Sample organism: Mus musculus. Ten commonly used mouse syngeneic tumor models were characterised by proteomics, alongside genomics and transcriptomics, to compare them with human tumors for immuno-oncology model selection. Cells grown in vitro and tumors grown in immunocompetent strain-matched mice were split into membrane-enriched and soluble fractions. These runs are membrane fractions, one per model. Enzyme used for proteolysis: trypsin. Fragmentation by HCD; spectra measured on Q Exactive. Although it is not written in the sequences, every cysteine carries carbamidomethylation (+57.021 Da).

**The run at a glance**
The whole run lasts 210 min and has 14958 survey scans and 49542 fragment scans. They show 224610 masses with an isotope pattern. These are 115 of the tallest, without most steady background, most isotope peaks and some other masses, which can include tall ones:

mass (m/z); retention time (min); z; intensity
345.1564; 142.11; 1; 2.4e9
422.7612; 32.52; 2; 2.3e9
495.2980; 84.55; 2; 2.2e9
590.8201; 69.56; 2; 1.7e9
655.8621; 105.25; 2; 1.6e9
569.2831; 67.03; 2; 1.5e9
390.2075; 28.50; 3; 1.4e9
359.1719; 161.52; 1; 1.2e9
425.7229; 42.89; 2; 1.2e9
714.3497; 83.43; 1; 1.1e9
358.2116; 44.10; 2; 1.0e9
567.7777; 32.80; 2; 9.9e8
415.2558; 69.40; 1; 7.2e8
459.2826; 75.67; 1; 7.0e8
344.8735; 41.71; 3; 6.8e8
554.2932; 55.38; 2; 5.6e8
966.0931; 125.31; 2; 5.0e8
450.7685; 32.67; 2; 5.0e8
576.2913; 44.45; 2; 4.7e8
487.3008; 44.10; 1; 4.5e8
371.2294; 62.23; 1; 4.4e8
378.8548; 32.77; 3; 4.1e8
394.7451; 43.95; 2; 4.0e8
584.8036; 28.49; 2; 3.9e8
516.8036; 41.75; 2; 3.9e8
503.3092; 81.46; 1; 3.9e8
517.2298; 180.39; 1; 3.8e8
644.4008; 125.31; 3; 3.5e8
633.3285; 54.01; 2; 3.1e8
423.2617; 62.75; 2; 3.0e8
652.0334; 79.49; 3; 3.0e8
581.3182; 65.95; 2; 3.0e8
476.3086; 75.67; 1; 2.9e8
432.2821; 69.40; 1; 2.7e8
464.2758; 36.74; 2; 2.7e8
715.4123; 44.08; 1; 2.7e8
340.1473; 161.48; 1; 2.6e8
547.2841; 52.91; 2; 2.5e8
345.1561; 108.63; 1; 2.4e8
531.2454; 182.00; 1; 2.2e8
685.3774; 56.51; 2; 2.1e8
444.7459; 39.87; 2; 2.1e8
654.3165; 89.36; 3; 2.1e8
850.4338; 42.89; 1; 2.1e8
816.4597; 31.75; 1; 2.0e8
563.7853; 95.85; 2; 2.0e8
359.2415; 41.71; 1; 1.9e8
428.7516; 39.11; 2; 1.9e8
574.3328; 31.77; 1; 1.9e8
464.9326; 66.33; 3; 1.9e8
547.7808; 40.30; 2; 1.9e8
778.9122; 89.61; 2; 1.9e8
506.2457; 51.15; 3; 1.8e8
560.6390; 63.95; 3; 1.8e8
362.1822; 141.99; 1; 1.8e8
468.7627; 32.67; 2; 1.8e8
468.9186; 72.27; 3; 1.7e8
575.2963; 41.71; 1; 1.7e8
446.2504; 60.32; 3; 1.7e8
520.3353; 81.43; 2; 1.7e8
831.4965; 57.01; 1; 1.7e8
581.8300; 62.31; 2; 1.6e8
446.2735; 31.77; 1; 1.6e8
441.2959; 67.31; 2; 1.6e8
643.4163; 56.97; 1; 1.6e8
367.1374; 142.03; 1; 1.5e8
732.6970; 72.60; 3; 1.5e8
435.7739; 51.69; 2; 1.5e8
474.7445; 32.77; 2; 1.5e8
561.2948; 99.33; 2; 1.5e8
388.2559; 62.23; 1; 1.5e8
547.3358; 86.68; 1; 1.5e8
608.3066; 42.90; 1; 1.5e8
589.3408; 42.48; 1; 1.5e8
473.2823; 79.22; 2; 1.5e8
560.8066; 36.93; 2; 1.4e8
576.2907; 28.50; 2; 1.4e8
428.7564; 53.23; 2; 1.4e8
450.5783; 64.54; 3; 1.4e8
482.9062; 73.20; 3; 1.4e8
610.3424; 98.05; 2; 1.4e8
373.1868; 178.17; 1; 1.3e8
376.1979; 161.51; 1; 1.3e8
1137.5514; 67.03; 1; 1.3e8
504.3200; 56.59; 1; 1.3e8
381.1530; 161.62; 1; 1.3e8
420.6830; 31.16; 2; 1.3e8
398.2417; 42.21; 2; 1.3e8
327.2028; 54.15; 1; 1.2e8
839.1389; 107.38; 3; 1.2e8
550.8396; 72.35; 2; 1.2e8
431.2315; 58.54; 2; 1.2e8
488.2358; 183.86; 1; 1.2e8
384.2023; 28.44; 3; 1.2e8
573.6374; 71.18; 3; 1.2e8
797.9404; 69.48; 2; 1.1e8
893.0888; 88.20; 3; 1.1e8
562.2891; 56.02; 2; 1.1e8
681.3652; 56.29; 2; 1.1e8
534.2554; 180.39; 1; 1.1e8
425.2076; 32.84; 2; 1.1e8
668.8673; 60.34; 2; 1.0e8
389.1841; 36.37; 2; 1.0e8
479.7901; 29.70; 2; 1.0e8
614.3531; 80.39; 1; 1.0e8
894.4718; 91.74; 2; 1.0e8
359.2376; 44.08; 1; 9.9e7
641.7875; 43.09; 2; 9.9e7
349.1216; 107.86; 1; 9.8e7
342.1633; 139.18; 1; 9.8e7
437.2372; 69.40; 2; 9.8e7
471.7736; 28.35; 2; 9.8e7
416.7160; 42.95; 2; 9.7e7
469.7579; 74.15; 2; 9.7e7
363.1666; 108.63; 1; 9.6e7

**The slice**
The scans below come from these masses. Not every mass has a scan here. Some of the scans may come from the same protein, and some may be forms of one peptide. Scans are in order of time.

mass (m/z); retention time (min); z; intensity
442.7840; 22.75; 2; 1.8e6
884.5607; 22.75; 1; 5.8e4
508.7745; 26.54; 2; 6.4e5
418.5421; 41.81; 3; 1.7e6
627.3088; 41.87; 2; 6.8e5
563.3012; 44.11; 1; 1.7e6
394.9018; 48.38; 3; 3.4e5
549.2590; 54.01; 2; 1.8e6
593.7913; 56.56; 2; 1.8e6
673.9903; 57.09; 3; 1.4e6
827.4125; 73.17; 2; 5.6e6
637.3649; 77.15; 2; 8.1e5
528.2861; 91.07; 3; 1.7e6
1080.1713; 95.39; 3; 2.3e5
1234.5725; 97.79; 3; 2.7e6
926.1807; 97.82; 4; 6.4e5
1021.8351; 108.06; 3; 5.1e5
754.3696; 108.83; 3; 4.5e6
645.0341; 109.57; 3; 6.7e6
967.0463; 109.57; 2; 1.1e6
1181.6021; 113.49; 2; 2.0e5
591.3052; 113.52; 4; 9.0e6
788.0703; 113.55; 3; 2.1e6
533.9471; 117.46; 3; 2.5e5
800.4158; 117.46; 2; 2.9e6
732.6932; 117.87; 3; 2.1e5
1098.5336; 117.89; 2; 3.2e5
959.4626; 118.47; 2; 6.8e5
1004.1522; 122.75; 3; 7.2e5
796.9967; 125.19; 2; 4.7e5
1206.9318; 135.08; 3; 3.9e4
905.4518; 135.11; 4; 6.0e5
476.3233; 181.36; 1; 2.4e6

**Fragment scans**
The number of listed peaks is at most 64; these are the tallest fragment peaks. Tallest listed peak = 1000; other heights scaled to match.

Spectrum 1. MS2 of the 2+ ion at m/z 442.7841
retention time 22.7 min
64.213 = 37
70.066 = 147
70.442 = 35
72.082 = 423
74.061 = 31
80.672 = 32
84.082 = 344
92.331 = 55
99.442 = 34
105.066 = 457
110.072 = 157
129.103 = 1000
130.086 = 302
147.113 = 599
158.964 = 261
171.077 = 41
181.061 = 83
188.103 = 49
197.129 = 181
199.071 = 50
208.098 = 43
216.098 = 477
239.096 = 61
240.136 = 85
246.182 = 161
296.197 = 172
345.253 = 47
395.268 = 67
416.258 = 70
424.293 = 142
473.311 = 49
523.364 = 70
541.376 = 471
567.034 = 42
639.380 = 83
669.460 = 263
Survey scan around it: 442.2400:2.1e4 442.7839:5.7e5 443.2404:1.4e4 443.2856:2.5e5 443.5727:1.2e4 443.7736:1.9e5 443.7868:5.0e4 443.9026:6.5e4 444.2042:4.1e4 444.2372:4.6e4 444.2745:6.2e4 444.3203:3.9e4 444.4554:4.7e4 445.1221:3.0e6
Top hit: SQKPVVVK, probability 99%
From: Large ribosomal subunit protein eL28 (Rpl28, P41105)
Peak assignments: y1 = 147.113, y2 = 246.182, y3 = 345.253, y5 = 541.376, y6 = 669.460, b2 = 216.098, b6 = 639.380, y1-H2O = 129.103, y1-NH3 = 130.086, b2-NH3 = 199.071, a2 = 188.103, internal PV = 197.129, internal PVV = 296.197, internal PVVV = 395.268, internal KPVV = 424.293, immonium P = 70.066, immonium V = 72.082, immonium K-NH3 = 84.082

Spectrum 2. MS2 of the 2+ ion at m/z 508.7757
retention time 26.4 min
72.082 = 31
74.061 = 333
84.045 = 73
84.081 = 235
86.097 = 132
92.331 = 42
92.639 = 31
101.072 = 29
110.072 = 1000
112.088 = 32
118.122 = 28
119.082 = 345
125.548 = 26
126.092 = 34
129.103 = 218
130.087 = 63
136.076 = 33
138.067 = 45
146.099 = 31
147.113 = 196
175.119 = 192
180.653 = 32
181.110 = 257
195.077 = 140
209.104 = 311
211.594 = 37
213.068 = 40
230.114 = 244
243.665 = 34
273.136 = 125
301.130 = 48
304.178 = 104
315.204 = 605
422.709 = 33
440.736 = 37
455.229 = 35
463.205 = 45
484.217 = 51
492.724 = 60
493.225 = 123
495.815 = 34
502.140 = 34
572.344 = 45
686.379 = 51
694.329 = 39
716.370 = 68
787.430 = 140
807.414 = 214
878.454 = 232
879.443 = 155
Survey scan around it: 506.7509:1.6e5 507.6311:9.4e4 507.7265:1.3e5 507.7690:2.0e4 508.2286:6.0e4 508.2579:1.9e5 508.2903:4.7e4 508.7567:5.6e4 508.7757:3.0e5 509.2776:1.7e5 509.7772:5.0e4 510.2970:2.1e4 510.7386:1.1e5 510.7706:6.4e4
Top hit: TQTNASVPAK, probability 99%
From: Cyclic AMP-dependent transcription factor ATF-6 alpha (Atf6, F6VAN0)
Peak assignments: y1 = 147.113, y3 = 315.204, y6 = 572.344, y7 = 686.379, y8 = 787.430, b2 = 230.114, y1-H2O = 129.103, y1-NH3 = 130.087, a1 = 74.061, immonium V = 72.082, immonium Q-NH3 = 84.045, immonium K-NH3 = 84.081, immonium Q = 101.072

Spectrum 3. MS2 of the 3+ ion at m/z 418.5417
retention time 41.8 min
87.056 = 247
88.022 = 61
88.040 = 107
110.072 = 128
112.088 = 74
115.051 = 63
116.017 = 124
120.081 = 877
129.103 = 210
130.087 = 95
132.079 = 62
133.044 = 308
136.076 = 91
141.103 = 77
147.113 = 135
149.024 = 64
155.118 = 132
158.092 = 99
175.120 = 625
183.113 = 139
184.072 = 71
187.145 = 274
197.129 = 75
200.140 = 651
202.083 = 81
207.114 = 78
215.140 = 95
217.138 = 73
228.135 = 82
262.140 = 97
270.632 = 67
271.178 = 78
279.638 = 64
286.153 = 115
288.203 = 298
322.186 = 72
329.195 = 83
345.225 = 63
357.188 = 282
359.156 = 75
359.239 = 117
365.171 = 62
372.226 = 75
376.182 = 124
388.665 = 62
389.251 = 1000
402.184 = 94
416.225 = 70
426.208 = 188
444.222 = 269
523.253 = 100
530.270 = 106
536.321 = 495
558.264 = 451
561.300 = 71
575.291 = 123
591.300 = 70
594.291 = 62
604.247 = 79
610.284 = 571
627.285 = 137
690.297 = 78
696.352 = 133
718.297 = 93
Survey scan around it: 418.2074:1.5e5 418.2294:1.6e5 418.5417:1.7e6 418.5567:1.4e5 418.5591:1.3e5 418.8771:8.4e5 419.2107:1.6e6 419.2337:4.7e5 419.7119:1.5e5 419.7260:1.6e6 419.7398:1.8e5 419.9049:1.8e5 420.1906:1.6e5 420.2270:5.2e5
Top hit: REASNCFTIR, probability 99%
From: Integral membrane protein 2B (Itm2b, O89051)
Peak assignments: y1 = 175.120, y2 = 288.203, y3 = 389.251, y4 = 536.321, y5 = 696.352, b2 = 286.153, b3 = 357.188, b4 = 444.222, b5 = 558.264, b5++ = 279.638, b6 = 718.297, y1-NH3 = 158.092, y2-NH3 = 271.178, y3-NH3 = 372.226, b4-H2O = 426.208, b5-H2O++ = 270.632, a3 = 329.195, a4 = 416.225, a5 = 530.270, a6 = 690.297, internal SN-H2O = 184.072, internal TI-CO = 187.145, internal TI-H2O = 197.129, internal SN = 202.083, internal TI = 215.140, immonium N = 87.056, immonium R-NH3 = 112.088, immonium F = 120.081, immonium C(cam) = 133.044

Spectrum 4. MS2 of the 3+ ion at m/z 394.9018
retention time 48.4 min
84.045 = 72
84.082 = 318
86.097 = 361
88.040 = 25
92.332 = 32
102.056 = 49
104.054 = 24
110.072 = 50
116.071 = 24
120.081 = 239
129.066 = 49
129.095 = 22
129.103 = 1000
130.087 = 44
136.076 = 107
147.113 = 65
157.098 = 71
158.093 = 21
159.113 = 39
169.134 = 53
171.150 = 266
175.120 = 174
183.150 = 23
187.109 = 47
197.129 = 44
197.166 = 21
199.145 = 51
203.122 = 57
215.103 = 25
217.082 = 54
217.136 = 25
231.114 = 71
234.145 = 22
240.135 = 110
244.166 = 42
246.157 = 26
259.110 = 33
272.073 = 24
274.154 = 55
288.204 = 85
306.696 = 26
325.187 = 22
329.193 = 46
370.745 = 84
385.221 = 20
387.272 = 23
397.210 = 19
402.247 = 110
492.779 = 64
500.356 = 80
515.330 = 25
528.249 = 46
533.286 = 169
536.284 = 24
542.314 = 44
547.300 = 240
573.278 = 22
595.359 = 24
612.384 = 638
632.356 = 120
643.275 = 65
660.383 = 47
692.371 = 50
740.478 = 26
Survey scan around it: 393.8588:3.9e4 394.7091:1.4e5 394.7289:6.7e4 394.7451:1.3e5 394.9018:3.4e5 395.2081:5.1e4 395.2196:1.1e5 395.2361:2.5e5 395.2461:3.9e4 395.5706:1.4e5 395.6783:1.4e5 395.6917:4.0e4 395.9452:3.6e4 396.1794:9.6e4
Top hit: VVDEKPLNIR, probability 99%
From: Apoptotic chromatin condensation inducer in the nucleus (Acin1, Q9JIX8)
Peak assignments: y1 = 175.120, y2 = 288.204, y3 = 402.247, y4 = 515.330, y5 = 612.384, y5++ = 306.696, y6 = 740.478, y6++ = 370.745, y8++ = 492.779, y9++ = 542.314, b2 = 199.145, y1-NH3 = 158.093, y3-NH3 = 385.221, y5-NH3 = 595.359, a2 = 171.150, internal PLN = 325.187, immonium E-H2O = 84.045, immonium K-NH3 = 84.082, immonium L/I = 86.097, immonium D = 88.040, immonium E = 102.056

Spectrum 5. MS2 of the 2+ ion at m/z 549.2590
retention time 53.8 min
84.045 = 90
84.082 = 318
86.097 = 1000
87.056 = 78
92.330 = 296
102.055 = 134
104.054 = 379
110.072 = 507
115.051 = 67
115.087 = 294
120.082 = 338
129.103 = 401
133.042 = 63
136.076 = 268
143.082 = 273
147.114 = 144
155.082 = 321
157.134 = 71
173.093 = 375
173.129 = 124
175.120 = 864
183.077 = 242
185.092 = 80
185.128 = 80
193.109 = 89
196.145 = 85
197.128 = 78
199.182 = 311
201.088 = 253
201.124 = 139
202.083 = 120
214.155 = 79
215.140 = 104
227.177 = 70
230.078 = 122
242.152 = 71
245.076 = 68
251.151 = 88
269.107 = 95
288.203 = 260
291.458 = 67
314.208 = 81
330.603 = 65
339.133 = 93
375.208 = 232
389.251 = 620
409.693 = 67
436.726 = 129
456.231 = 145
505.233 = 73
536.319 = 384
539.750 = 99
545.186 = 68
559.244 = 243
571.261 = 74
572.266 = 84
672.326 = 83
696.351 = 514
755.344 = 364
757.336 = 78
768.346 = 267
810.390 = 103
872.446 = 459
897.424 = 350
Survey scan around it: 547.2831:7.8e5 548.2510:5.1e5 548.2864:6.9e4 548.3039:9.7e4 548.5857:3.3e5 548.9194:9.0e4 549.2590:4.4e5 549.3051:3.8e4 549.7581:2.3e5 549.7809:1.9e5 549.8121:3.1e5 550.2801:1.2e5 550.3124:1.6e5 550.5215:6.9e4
Relative to scan 3, this peptide measures about 156.10 Da lighter. Recurring here: that scan's y1, y2, y3, y4 and y5. Moved by the same mass: that scan's b3 to 201.088 (b2 here).
Top hit: EASNCFTIR, probability 99%
From: Integral membrane protein 2B (Itm2b, O89051)
Peak assignments: y1 = 175.120, y2 = 288.203, y3 = 389.251, y4 = 536.319, y5 = 696.351, y6 = 810.390, y7 = 897.424, b2 = 201.088, b2-H2O = 183.077, a1 = 102.055, a2 = 173.093, internal TI-H2O = 197.128, internal SN = 202.083, internal TI = 215.140, immonium E-H2O = 84.045, immonium L/I = 86.097, immonium N = 87.056, immonium F = 120.082, immonium C(cam) = 133.042
Looks chimeric with: LISIIHSCR, 2+, precursor 549.81. Ions: b2 = 227.177, b3 = 314.208, y4 = 559.244, y5 = 672.326, y7 = 872.446

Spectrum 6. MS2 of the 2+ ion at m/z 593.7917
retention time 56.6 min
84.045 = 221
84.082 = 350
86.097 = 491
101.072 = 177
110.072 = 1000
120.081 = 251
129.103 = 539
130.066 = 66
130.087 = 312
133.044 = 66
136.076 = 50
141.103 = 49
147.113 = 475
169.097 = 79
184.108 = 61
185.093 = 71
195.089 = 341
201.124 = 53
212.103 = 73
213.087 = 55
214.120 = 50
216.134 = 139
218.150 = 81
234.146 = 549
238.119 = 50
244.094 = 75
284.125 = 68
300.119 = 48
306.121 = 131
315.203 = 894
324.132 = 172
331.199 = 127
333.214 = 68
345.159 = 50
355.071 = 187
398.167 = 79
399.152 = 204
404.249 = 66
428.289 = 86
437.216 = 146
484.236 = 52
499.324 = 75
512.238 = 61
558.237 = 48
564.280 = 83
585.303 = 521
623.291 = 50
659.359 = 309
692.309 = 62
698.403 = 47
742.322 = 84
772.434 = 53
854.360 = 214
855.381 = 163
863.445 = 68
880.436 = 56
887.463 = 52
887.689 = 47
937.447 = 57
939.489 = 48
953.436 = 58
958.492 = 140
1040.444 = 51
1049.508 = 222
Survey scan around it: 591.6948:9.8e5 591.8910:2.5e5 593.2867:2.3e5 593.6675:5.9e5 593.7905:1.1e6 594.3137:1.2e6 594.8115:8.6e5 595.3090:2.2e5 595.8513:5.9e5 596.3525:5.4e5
Top hit: HGELWCAVSK, probability 99%
From: Pre-mRNA-processing factor 6 (Prpf6, Q91YR7)
Peak assignments: y1 = 147.113, y2 = 234.146, y3 = 333.214, y4 = 404.249, y5 = 564.280, y7 = 863.445, y9 = 1049.508, b2 = 195.089, b3 = 324.132, b4 = 437.216, b5 = 623.291, b7 = 854.360, b8 = 953.436, b9 = 1040.444, y1-H2O = 129.103, y1-NH3 = 130.087, y2-H2O = 216.134, y3-H2O = 315.203, b3-H2O = 306.121, immonium E-H2O = 84.045, immonium K-NH3 = 84.082, immonium L/I = 86.097, immonium H = 110.072, immonium C(cam) = 133.044
Looks chimeric with: QTADICALPAK, 2+, precursor 594.31. Ions: y2 = 218.150, y4 = 428.289, y5 = 499.324, y6 = 659.359, y8 = 887.463

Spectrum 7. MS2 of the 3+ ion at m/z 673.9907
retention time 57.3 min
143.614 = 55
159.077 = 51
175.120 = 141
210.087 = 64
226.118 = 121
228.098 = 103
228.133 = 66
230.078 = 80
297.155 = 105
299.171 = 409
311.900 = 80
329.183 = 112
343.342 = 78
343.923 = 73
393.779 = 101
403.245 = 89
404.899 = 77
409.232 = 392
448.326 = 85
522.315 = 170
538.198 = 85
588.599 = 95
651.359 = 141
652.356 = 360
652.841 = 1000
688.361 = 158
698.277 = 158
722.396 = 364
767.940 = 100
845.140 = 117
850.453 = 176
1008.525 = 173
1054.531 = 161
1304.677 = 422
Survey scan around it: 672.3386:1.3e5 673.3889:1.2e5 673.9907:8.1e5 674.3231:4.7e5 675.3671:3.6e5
Top hit: DGTGGDAAAPGAAGTQAELPHR, probability 90%
From: Protein ERGIC-53 (Lman1, Q9D0F3)
Peak assignments: y1 = 175.120, y3 = 409.232, y4 = 522.315, y5 = 651.359, y6 = 722.396, y7 = 850.453, y9 = 1008.525, y13 = 1304.677, y13++ = 652.841, y14++ = 688.361, b9-H2O = 698.277, internal GT = 159.077, internal APG = 226.118, internal GGD = 230.078, internal AAPG = 297.155

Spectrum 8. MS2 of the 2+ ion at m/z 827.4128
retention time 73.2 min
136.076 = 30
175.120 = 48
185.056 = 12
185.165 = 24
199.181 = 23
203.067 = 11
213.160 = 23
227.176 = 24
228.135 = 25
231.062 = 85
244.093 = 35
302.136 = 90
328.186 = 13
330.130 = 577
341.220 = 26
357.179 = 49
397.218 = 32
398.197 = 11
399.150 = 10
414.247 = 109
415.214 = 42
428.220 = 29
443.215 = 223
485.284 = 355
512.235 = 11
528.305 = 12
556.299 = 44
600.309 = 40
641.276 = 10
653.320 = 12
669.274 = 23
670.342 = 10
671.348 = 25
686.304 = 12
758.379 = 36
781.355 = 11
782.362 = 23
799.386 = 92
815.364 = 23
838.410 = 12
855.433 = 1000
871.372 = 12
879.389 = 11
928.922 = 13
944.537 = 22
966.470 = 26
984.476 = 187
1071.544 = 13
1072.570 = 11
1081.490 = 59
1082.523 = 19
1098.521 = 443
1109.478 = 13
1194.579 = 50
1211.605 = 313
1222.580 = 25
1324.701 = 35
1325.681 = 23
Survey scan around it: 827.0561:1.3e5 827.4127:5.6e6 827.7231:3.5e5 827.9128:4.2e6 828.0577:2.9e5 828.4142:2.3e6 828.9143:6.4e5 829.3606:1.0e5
Top hit: DDVILNEPSADAPAAR, probability 99%
From: Integral membrane protein 2B (Itm2b, O89051)
Peak assignments: y1 = 175.120, y4 = 414.247, y5 = 485.284, y6 = 600.309, y7 = 671.348, y8 = 758.379, y9 = 855.433, y9++ = 428.220, y10 = 984.476, y11 = 1098.521, y12 = 1211.605, b2 = 231.062, b3 = 330.130, b4 = 443.215, b5 = 556.299, b6 = 670.342, b7 = 799.386, y4-NH3 = 397.218, y9-NH3 = 838.410, y10-H2O = 966.470, y11-NH3 = 1081.490, y12-NH3 = 1194.579, b6-NH3 = 653.320, b7-NH3 = 782.362, a2 = 203.067, a3 = 302.136, a5 = 528.305, internal VI-CO = 185.165, internal IL-CO = 199.181, internal VI = 213.160, internal IL = 227.176, internal LN = 228.135, internal NE = 244.093, internal DVI = 328.186, internal ILN = 341.220, internal LNE = 357.179

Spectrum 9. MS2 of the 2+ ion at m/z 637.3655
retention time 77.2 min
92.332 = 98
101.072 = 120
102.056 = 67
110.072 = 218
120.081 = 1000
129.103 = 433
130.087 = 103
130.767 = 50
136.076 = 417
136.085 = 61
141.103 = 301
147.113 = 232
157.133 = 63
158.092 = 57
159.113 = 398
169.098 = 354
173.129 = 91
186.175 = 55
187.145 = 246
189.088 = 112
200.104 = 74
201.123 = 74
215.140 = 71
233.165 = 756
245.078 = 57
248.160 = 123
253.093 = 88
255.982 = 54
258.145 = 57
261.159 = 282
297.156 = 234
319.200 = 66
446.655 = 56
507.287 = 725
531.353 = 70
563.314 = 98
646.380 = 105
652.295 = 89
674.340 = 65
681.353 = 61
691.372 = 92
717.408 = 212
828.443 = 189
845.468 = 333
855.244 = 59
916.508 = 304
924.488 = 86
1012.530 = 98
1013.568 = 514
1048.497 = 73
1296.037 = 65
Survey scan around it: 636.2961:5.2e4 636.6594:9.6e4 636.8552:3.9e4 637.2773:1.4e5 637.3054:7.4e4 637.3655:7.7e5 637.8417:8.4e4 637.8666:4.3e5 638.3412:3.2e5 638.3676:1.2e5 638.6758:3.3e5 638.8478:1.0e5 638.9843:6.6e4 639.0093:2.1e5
Top hit: FLPAQADIVATK, probability 99%
From: Amino acid transporter heavy chain SLC3A2 (Slc3a2, P10852)
Peak assignments: y1 = 147.113, y2 = 248.160, y3 = 319.200, y5 = 531.353, y6 = 646.380, y7 = 717.408, y8 = 845.468, y9 = 916.508, y10 = 1013.568, y10++ = 507.287, b2 = 261.159, y1-H2O = 129.103, y1-NH3 = 130.087, y8-NH3 = 828.443, a2 = 233.165, internal PA-CO = 141.103, internal PA = 169.098, internal AQ = 200.104, internal PAQ = 297.156, immonium Q = 101.072, immonium F = 120.081

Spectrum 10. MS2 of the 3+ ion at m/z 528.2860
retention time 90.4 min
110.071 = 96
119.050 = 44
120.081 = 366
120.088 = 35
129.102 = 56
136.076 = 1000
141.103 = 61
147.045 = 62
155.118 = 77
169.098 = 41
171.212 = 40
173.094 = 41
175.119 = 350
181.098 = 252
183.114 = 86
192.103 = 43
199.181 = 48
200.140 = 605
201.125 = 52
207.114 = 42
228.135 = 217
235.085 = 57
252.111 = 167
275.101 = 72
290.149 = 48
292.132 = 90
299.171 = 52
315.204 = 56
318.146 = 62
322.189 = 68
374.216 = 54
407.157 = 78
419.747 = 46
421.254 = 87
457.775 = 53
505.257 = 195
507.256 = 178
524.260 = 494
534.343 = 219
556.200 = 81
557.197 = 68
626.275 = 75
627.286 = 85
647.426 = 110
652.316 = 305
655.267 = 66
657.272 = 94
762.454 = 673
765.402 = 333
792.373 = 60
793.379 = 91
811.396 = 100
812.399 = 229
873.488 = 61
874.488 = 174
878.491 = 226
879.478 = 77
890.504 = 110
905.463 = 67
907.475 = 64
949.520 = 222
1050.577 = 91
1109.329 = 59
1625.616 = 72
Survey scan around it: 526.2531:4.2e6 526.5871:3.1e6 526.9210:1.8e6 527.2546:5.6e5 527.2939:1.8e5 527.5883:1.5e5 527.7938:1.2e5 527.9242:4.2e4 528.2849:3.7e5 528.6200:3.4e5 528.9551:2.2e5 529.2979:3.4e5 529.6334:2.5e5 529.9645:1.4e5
Top hit: NLAAYTALLQPHDR, probability 99%
From: Serine hydroxymethyltransferase, mitochondrial (Shmt2, Q9CZN7)
Peak assignments: y1 = 175.119, y2 = 290.149, y4 = 524.260, y5 = 652.316, y6 = 765.402, y7 = 878.491, y8 = 949.520, y9 = 1050.577, b2 = 228.135, b3 = 299.171, y5-NH3++ = 318.146, a2 = 200.140, internal TA = 173.094, immonium H = 110.071, immonium Y = 136.076

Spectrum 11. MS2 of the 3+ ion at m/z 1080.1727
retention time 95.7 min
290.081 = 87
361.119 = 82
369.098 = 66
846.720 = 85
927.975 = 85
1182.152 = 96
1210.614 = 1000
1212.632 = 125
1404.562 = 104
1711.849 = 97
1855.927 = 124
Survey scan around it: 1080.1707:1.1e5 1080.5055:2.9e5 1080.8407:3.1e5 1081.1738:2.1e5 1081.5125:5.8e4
Top hit: CEAEEAEPPAATQPQTSETQISHLLESER, probability 60% / none of these, probability 40%
From: Apoptotic chromatin condensation inducer in the nucleus (Acin1, Q9JIX8), if the peptide is right
Peak assignments: y16++ = 927.975, y22++ = 1210.614, b2 = 290.081, b3 = 361.119

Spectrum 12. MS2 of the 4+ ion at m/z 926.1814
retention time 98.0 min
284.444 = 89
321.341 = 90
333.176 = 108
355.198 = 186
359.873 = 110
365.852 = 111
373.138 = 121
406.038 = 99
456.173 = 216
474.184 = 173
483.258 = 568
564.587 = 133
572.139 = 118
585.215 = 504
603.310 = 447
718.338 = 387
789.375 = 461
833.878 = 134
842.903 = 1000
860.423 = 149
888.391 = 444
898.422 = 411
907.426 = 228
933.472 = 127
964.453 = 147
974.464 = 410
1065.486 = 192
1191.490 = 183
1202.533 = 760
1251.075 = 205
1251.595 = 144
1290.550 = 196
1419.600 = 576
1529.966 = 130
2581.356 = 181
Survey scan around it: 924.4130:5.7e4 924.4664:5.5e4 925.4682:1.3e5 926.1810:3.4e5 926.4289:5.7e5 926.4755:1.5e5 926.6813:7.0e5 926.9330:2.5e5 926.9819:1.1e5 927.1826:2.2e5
Top hit: [Acetyl]-SQDTEVDMKDVELNELEPEKQPMNAADGAAAGEK, probability 90%
From: Amino acid transporter heavy chain SLC3A2 (Slc3a2, P10852)
Peak assignments: y3 = 333.176, y7 = 603.310, y8 = 718.338, y9 = 789.375, y10 = 860.423, y11 = 974.464, y13 = 1202.533, y17++ = 842.903, y18++ = 907.426, b3 = 373.138, b4 = 474.184, b10 = 1191.490, b11 = 1290.550, b12 = 1419.600, b15++ = 888.391, y18-H2O++ = 898.422, b4-H2O = 456.173, b5-H2O = 585.215, internal PEK = 355.198, internal PEKQ = 483.258

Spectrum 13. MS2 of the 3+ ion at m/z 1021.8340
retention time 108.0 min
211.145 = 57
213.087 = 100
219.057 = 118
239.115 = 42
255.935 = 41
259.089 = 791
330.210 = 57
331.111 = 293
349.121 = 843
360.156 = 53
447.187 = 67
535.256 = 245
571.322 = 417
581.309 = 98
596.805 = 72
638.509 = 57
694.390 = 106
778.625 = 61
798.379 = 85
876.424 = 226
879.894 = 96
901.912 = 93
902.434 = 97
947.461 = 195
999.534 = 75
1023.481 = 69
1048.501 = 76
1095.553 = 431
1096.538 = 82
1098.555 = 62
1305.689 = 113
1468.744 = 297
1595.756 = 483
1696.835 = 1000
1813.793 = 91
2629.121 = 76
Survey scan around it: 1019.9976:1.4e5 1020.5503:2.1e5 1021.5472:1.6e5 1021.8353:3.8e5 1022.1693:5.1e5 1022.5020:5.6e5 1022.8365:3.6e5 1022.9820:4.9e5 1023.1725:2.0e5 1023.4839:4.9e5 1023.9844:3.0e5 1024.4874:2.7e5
Top hit: THTLQLANTDPLYPDFSTTANNICIDK, probability 90%
From: N-acetylgalactosamine kinase (Galk2, Q68FH4)
Peak assignments: y4 = 535.256, y7 = 876.424, y8 = 947.461, y9 = 1048.501, y14 = 1595.756, y14++ = 798.379, y15++ = 879.894, b2 = 239.115, b5 = 581.309, b6 = 694.390, b10 = 1095.553, b11++ = 596.805, b12 = 1305.689, b13 = 1468.744, internal PDF = 360.156, internal PDFS = 447.187

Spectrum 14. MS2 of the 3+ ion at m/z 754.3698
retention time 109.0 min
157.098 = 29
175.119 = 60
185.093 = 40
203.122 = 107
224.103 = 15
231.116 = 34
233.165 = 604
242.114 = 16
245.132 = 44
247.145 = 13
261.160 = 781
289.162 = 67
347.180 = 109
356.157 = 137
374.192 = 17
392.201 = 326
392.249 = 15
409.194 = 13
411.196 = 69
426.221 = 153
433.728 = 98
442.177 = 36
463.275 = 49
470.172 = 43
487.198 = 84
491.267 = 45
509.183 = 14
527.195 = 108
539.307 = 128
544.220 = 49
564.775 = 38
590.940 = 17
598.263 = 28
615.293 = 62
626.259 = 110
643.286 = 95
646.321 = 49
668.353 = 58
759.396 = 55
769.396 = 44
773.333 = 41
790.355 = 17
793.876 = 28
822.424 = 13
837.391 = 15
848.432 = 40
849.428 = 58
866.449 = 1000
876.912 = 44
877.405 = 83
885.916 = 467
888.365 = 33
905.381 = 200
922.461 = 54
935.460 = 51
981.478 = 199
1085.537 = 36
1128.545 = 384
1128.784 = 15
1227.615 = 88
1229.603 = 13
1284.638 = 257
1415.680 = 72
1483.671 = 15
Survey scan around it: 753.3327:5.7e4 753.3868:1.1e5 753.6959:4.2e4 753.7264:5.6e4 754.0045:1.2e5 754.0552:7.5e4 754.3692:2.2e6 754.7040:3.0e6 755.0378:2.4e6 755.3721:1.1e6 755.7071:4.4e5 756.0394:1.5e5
Top hit: FIMVPSGNMGVFDPTEIHNR, probability 99%
From: Protein cornichon homolog 4 (Cnih4, Q9CX13)
Peak assignments: y1 = 175.119, y2 = 289.162, y3 = 426.221, y4 = 539.307, y5 = 668.353, y6 = 769.396, y7 = 866.449, y7++ = 433.728, y8 = 981.478, y9 = 1128.545, y9++ = 564.775, y10 = 1227.615, y11 = 1284.638, y12 = 1415.680, y14++ = 793.876, y15++ = 837.391, y16++ = 885.916, b2 = 261.160, b3 = 392.201, b4 = 491.267, y3-NH3 = 409.194, y7-H2O = 848.432, y7-NH3 = 849.428, y16-H2O++ = 876.912, y16-NH3++ = 877.405, b3-H2O = 374.192, a2 = 233.165, a4 = 463.275, internal GV = 157.098, internal PS = 185.093, internal MV-CO = 203.122, internal PSG-H2O = 224.103, internal MV = 231.116, internal PSG = 242.114, internal IM = 245.132, internal VF = 247.145, internal PSGN = 356.157, internal PSGNM = 487.198, internal PSGNMG = 544.220

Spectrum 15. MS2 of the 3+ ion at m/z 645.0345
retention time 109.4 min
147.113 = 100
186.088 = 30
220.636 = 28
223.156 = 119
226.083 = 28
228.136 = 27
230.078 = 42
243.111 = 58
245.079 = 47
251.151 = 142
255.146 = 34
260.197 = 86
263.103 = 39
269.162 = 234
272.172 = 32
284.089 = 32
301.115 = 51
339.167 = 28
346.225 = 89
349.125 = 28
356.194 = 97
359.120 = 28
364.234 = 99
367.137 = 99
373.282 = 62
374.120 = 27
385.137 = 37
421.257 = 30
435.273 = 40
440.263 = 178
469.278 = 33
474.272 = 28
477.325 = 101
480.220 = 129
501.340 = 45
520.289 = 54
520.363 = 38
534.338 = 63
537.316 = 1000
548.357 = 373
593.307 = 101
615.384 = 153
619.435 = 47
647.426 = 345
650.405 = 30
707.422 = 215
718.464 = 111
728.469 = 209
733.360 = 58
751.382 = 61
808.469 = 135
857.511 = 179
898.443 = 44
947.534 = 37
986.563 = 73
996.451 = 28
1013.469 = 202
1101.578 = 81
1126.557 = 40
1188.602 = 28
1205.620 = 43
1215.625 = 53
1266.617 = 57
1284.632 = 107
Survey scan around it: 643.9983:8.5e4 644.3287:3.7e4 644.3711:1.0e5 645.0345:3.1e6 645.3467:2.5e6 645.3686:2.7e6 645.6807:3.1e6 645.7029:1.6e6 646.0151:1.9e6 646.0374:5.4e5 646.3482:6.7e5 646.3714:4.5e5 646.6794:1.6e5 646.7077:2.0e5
Top hit: HILLAVANDEELNQLLK, probability 99%
From: Core histone macro-H2A.1 (Macroh2a1, Q9QZQ8) (or a close relative)
Peak assignments: y1 = 147.113, y2 = 260.197, y3 = 373.282, y4 = 501.340, y5 = 615.384, y6 = 728.469, y7 = 857.511, y8 = 986.563, y9 = 1101.578, y10 = 1215.625, b2 = 251.151, b3 = 364.234, b4 = 477.325, b5 = 548.357, b6 = 647.426, b7 = 718.464, b9 = 947.534, b9++ = 474.272, b11 = 1205.620, b3-H2O = 346.225, b11-NH3 = 1188.602, a2 = 223.156, a5 = 520.363, a6 = 619.435, internal AN = 186.088, internal LN = 228.136, internal NQ = 243.111, internal DE = 245.079, internal AND = 301.115, internal LNQ = 356.194, internal NDE = 359.120, internal DEE = 374.120, internal LNQL = 469.278
Looks chimeric with: DNHLLGTFDLTGIPPAPR, 3+, precursor 645.35. Ions: b2 = 230.078, y2 = 272.172, b3 = 367.137, y4 = 440.263, b4 = 480.220, y5 = 537.316, b5 = 593.307, y6 = 650.405, y7 = 707.422, y8 = 808.469, b8 = 898.443, b9 = 1013.469, b10 = 1126.557, b12 = 1284.632

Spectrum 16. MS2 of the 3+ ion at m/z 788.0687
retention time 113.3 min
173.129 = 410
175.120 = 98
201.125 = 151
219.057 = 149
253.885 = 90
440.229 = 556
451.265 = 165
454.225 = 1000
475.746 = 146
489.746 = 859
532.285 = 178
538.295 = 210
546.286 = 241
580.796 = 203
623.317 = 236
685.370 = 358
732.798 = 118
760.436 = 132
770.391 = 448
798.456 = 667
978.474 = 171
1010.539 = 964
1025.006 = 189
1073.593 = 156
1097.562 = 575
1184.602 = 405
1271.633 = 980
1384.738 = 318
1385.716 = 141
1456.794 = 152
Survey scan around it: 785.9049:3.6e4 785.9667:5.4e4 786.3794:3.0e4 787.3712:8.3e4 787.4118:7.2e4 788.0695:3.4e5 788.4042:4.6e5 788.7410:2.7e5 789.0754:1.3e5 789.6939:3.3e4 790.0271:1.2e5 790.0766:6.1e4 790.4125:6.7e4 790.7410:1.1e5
Top hit: SLLHGDFHALSSSPDLFSYIR, probability 99%
From: Amino acid transporter heavy chain SLC3A2 (Slc3a2, P10852)
Peak assignments: y1 = 175.120, y4 = 538.295, y5 = 685.370, y6 = 798.456, y8 = 1010.539, y9 = 1097.562, y10 = 1184.602, y11 = 1271.633, y12 = 1384.738, y18++ = 1025.006, b2 = 201.125, b4 = 451.265, b6 = 623.317, b7 = 770.391, b8++ = 454.225, b9 = 978.474, b9++ = 489.746, b10++ = 546.286, b11-H2O++ = 580.796, a2 = 173.129

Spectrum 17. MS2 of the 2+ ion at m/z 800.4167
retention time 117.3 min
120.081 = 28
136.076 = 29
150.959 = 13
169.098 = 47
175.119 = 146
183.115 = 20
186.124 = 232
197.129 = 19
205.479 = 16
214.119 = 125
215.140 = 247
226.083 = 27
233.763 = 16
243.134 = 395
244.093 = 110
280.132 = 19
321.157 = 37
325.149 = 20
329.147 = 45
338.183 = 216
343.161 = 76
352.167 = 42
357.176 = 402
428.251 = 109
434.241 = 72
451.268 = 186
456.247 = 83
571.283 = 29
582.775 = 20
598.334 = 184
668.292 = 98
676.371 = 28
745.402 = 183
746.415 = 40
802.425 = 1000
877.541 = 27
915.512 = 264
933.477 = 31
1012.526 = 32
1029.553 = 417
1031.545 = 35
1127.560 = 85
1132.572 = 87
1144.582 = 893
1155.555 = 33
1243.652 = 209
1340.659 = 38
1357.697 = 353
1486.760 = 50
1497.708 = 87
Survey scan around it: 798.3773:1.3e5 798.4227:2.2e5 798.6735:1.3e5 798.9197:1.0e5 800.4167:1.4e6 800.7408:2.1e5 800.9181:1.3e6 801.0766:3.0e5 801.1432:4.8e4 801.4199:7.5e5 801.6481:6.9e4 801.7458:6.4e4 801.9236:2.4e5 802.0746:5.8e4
Top hit: IENVDNLGFFIYR, probability 99%
From: Integral membrane protein 2B (Itm2b, O89051)
Peak assignments: y1 = 175.119, y2 = 338.183, y3 = 451.268, y4 = 598.334, y5 = 745.402, y6 = 802.425, y7 = 915.512, y8 = 1029.553, y9 = 1144.582, y10 = 1243.652, y11 = 1357.697, b2 = 243.134, b3 = 357.176, b4 = 456.247, y2-NH3 = 321.157, y3-NH3 = 434.241, y8-NH3 = 1012.526, y9-NH3 = 1127.560, y11-NH3 = 1340.659, b6-NH3 = 668.292, a2 = 215.140, a4 = 428.251, internal NV-CO = 186.124, internal NV = 214.119, internal EN-H2O = 226.083, internal EN = 244.093, internal ENV-H2O = 325.149, internal NVD = 329.147, internal ENV = 343.161, internal GFF = 352.167, immonium F = 120.081, immonium Y = 136.076

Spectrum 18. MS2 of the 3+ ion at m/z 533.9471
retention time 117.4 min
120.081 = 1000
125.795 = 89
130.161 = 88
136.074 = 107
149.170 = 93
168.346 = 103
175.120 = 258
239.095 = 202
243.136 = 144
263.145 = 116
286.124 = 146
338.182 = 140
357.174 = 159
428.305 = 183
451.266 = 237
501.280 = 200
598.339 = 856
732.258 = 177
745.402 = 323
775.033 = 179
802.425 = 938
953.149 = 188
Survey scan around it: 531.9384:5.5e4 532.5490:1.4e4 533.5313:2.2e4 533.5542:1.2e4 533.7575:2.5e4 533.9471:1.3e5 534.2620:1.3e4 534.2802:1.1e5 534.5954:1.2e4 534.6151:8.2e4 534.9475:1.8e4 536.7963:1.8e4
Same neutral mass as scan 17, in a different charge state and at about the same time. Recurring here: that scan's b2, b3, y1, y2, y3, y4, y5 and y6.
Top hit: IENVDNLGFFIYR, probability 99%
From: Integral membrane protein 2B (Itm2b, O89051)
Peak assignments: y1 = 175.120, y2 = 338.182, y3 = 451.266, y4 = 598.339, y5 = 745.402, y6 = 802.425, b2 = 243.136, b3 = 357.174, immonium F = 120.081, immonium Y = 136.074

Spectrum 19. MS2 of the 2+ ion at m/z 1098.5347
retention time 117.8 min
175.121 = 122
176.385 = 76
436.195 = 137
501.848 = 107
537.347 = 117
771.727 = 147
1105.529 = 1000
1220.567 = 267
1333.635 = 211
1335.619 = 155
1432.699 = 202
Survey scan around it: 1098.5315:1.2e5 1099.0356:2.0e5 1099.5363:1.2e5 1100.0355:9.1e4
Top hit: EASFSELVLDPGTSVIDTCR, probability 90%
From: Tyrosine--tRNA ligase, mitochondrial (Yars2, Q8BYL4)
Peak assignments: y1 = 175.121, y3 = 436.195, y10 = 1105.529, y11 = 1220.567, y12 = 1333.635, y13 = 1432.699

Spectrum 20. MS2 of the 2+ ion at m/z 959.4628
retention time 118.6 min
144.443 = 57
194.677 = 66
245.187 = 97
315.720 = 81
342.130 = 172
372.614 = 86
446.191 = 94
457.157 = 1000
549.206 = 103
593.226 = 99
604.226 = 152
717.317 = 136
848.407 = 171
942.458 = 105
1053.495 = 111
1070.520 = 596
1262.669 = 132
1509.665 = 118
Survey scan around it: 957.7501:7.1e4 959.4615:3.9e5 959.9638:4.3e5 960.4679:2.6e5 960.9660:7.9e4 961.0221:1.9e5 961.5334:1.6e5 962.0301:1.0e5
Top hit: ILTEQNQDQPEDDFII, probability 60% / none of these, probability 40%
From: Serglycin (Srgn, P13609), if the peptide is right
Peak assignments: y2 = 245.187, y7 = 848.407, b8 = 942.458, b9 = 1070.520, b9-NH3 = 1053.495, internal PED = 342.130, internal PEDD = 457.157, internal PEDDF = 604.226

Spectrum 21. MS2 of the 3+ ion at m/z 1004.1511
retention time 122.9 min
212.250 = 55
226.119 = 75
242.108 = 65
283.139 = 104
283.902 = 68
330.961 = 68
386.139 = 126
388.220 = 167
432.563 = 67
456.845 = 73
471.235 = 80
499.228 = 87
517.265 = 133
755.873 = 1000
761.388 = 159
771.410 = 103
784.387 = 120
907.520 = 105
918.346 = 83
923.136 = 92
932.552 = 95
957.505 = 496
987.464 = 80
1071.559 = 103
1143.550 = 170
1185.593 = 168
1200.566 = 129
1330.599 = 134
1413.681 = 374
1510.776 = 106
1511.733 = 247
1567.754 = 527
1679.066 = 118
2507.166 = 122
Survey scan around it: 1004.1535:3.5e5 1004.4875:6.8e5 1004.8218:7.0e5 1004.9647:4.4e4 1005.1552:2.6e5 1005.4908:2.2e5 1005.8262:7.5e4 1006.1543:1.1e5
Top hit: GPQFDLIDESNNIGPPMNNPVLMEGPSK, probability 90%
From: Serglycin (Srgn, P13609)
Peak assignments: y4 = 388.220, y5 = 517.265, y7 = 761.388, y9 = 957.505, y10 = 1071.559, y11 = 1185.593, y13 = 1413.681, y14++ = 755.873, y15 = 1567.754, y15++ = 784.387, b3 = 283.139, b7 = 771.410, b12 = 1330.599, internal PQ = 226.119

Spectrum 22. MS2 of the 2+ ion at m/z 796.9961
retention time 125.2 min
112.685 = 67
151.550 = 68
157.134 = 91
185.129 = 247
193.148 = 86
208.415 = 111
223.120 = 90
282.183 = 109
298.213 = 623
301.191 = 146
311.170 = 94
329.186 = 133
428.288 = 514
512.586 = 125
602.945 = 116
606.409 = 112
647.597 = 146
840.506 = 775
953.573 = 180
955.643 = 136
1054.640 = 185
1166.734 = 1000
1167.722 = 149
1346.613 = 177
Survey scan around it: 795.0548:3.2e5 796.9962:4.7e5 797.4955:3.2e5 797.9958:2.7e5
Top hit: AIIIQTLPALMPLAK, probability 90%
From: Cyclic AMP-dependent transcription factor ATF-6 alpha (Atf6, F6VAN0)
Peak assignments: y4 = 428.288, y8 = 840.506, y10 = 1054.640, b2 = 185.129, b3 = 298.213, a2 = 157.134, internal LPA = 282.183

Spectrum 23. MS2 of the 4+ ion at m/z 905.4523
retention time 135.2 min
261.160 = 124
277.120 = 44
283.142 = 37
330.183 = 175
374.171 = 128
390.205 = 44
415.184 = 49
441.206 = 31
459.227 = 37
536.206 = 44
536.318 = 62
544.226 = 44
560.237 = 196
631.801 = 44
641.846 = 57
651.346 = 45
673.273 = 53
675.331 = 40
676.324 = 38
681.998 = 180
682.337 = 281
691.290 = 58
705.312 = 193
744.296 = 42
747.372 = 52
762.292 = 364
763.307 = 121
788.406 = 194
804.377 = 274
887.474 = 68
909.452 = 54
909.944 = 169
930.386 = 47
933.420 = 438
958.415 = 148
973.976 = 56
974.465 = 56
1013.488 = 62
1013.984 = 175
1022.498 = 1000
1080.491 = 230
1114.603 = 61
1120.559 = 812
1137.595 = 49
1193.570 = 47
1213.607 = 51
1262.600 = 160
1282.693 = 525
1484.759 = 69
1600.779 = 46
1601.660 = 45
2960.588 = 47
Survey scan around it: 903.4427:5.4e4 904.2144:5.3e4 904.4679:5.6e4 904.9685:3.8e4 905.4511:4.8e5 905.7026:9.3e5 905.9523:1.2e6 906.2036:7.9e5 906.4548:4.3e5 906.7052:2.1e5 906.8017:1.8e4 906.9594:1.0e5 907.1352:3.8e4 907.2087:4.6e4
Top hit: IFEEDAVEFISVPVPEFADSDPANIVHDFNKK, probability 99%
From: Integral membrane protein 2B (Itm2b, O89051)
Peak assignments: y4 = 536.318, y5 = 651.346, y6 = 788.406, y7 = 887.474, y9 = 1114.603, y11 = 1282.693, y11++ = 641.846, y13 = 1484.759, y16++ = 909.452, y17++ = 973.976, y18++ = 1022.498, y18+++ = 681.998, y20++ = 1120.559, y20+++ = 747.372, y22++ = 1213.607, b2 = 261.160, b3 = 390.205, b6 = 705.312, b7 = 804.377, b8 = 933.420, b9 = 1080.491, b10 = 1193.570, y18-H2O++ = 1013.488, y18-NH3++ = 1013.984, b11-H2O = 1262.600, internal FE = 277.120, internal PAN = 283.142, internal PEF = 374.171, internal EDAV = 415.184, internal PEFAD = 560.237, y18+++ isotope = 682.337

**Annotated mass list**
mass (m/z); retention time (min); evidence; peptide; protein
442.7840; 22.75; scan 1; SQKPVVVK; Rpl28
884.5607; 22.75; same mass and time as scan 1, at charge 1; SQKPVVVK; Rpl28
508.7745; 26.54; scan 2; TQTNASVPAK; Atf6
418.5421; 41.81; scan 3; REASNCFTIR; Itm2b
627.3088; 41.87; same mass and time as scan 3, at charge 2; REASNCFTIR; Itm2b
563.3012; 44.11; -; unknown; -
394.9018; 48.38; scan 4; VVDEKPLNIR; Acin1
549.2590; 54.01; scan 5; EASNCFTIR; Itm2b
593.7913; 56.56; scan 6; HGELWCAVSK; Prpf6
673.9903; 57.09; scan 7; DGTGGDAAAPGAAGTQAELPHR; Lman1
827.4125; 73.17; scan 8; DDVILNEPSADAPAAR; Itm2b
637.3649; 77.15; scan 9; FLPAQADIVATK; Slc3a2
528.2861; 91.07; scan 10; NLAAYTALLQPHDR; Shmt2
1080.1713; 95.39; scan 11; CEAEEAEPPAATQPQTSETQISHLLESER (uncertain); Acin1, if the peptide is right
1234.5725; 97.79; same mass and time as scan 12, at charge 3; [Acetyl]-SQDTEVDMKDVELNELEPEKQPMNAADGAAAGEK; Slc3a2
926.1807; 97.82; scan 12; [Acetyl]-SQDTEVDMKDVELNELEPEKQPMNAADGAAAGEK; Slc3a2
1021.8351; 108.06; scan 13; THTLQLANTDPLYPDFSTTANNICIDK; Galk2
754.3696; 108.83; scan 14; FIMVPSGNMGVFDPTEIHNR; Cnih4
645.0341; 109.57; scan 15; HILLAVANDEELNQLLK; Macroh2a1 (or a close relative)
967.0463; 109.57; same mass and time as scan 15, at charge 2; HILLAVANDEELNQLLK; Macroh2a1 (or a close relative)
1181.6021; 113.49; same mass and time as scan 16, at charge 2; SLLHGDFHALSSSPDLFSYIR; Slc3a2
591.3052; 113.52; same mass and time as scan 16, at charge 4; SLLHGDFHALSSSPDLFSYIR; Slc3a2
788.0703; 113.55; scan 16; SLLHGDFHALSSSPDLFSYIR; Slc3a2
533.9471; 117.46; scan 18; IENVDNLGFFIYR; Itm2b
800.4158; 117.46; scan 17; IENVDNLGFFIYR; Itm2b
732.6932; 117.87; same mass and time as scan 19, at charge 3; EASFSELVLDPGTSVIDTCR; Yars2
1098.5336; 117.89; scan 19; EASFSELVLDPGTSVIDTCR; Yars2
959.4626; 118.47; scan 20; ILTEQNQDQPEDDFII (uncertain); Srgn, if the peptide is right
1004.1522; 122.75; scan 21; GPQFDLIDESNNIGPPMNNPVLMEGPSK; Srgn
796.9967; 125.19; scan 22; AIIIQTLPALMPLAK; Atf6
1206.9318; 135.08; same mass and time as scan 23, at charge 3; IFEEDAVEFISVPVPEFADSDPANIVHDFNKK; Itm2b
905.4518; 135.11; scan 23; IFEEDAVEFISVPVPEFADSDPANIVHDFNKK; Itm2b
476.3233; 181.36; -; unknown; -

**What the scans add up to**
- Scans 2 and 22: 2 peptides of Cyclic AMP-dependent transcription factor ATF-6 alpha (Atf6, F6VAN0). These scans cover residues 179-203 of its 656 residues.
- Scans 3, 5, 8, 17, 18 and 23: 5 peptides of Integral membrane protein 2B (Itm2b, O89051). These scans cover residues 96-111, 121-152, 209-221 and 243-252 of its 266 residues.
- Scans 9, 12 and 16: 3 peptides of Amino acid transporter heavy chain SLC3A2 (Slc3a2, P10852). These scans cover residues 2-35, 212-223 and 428-448 of its 526 residues.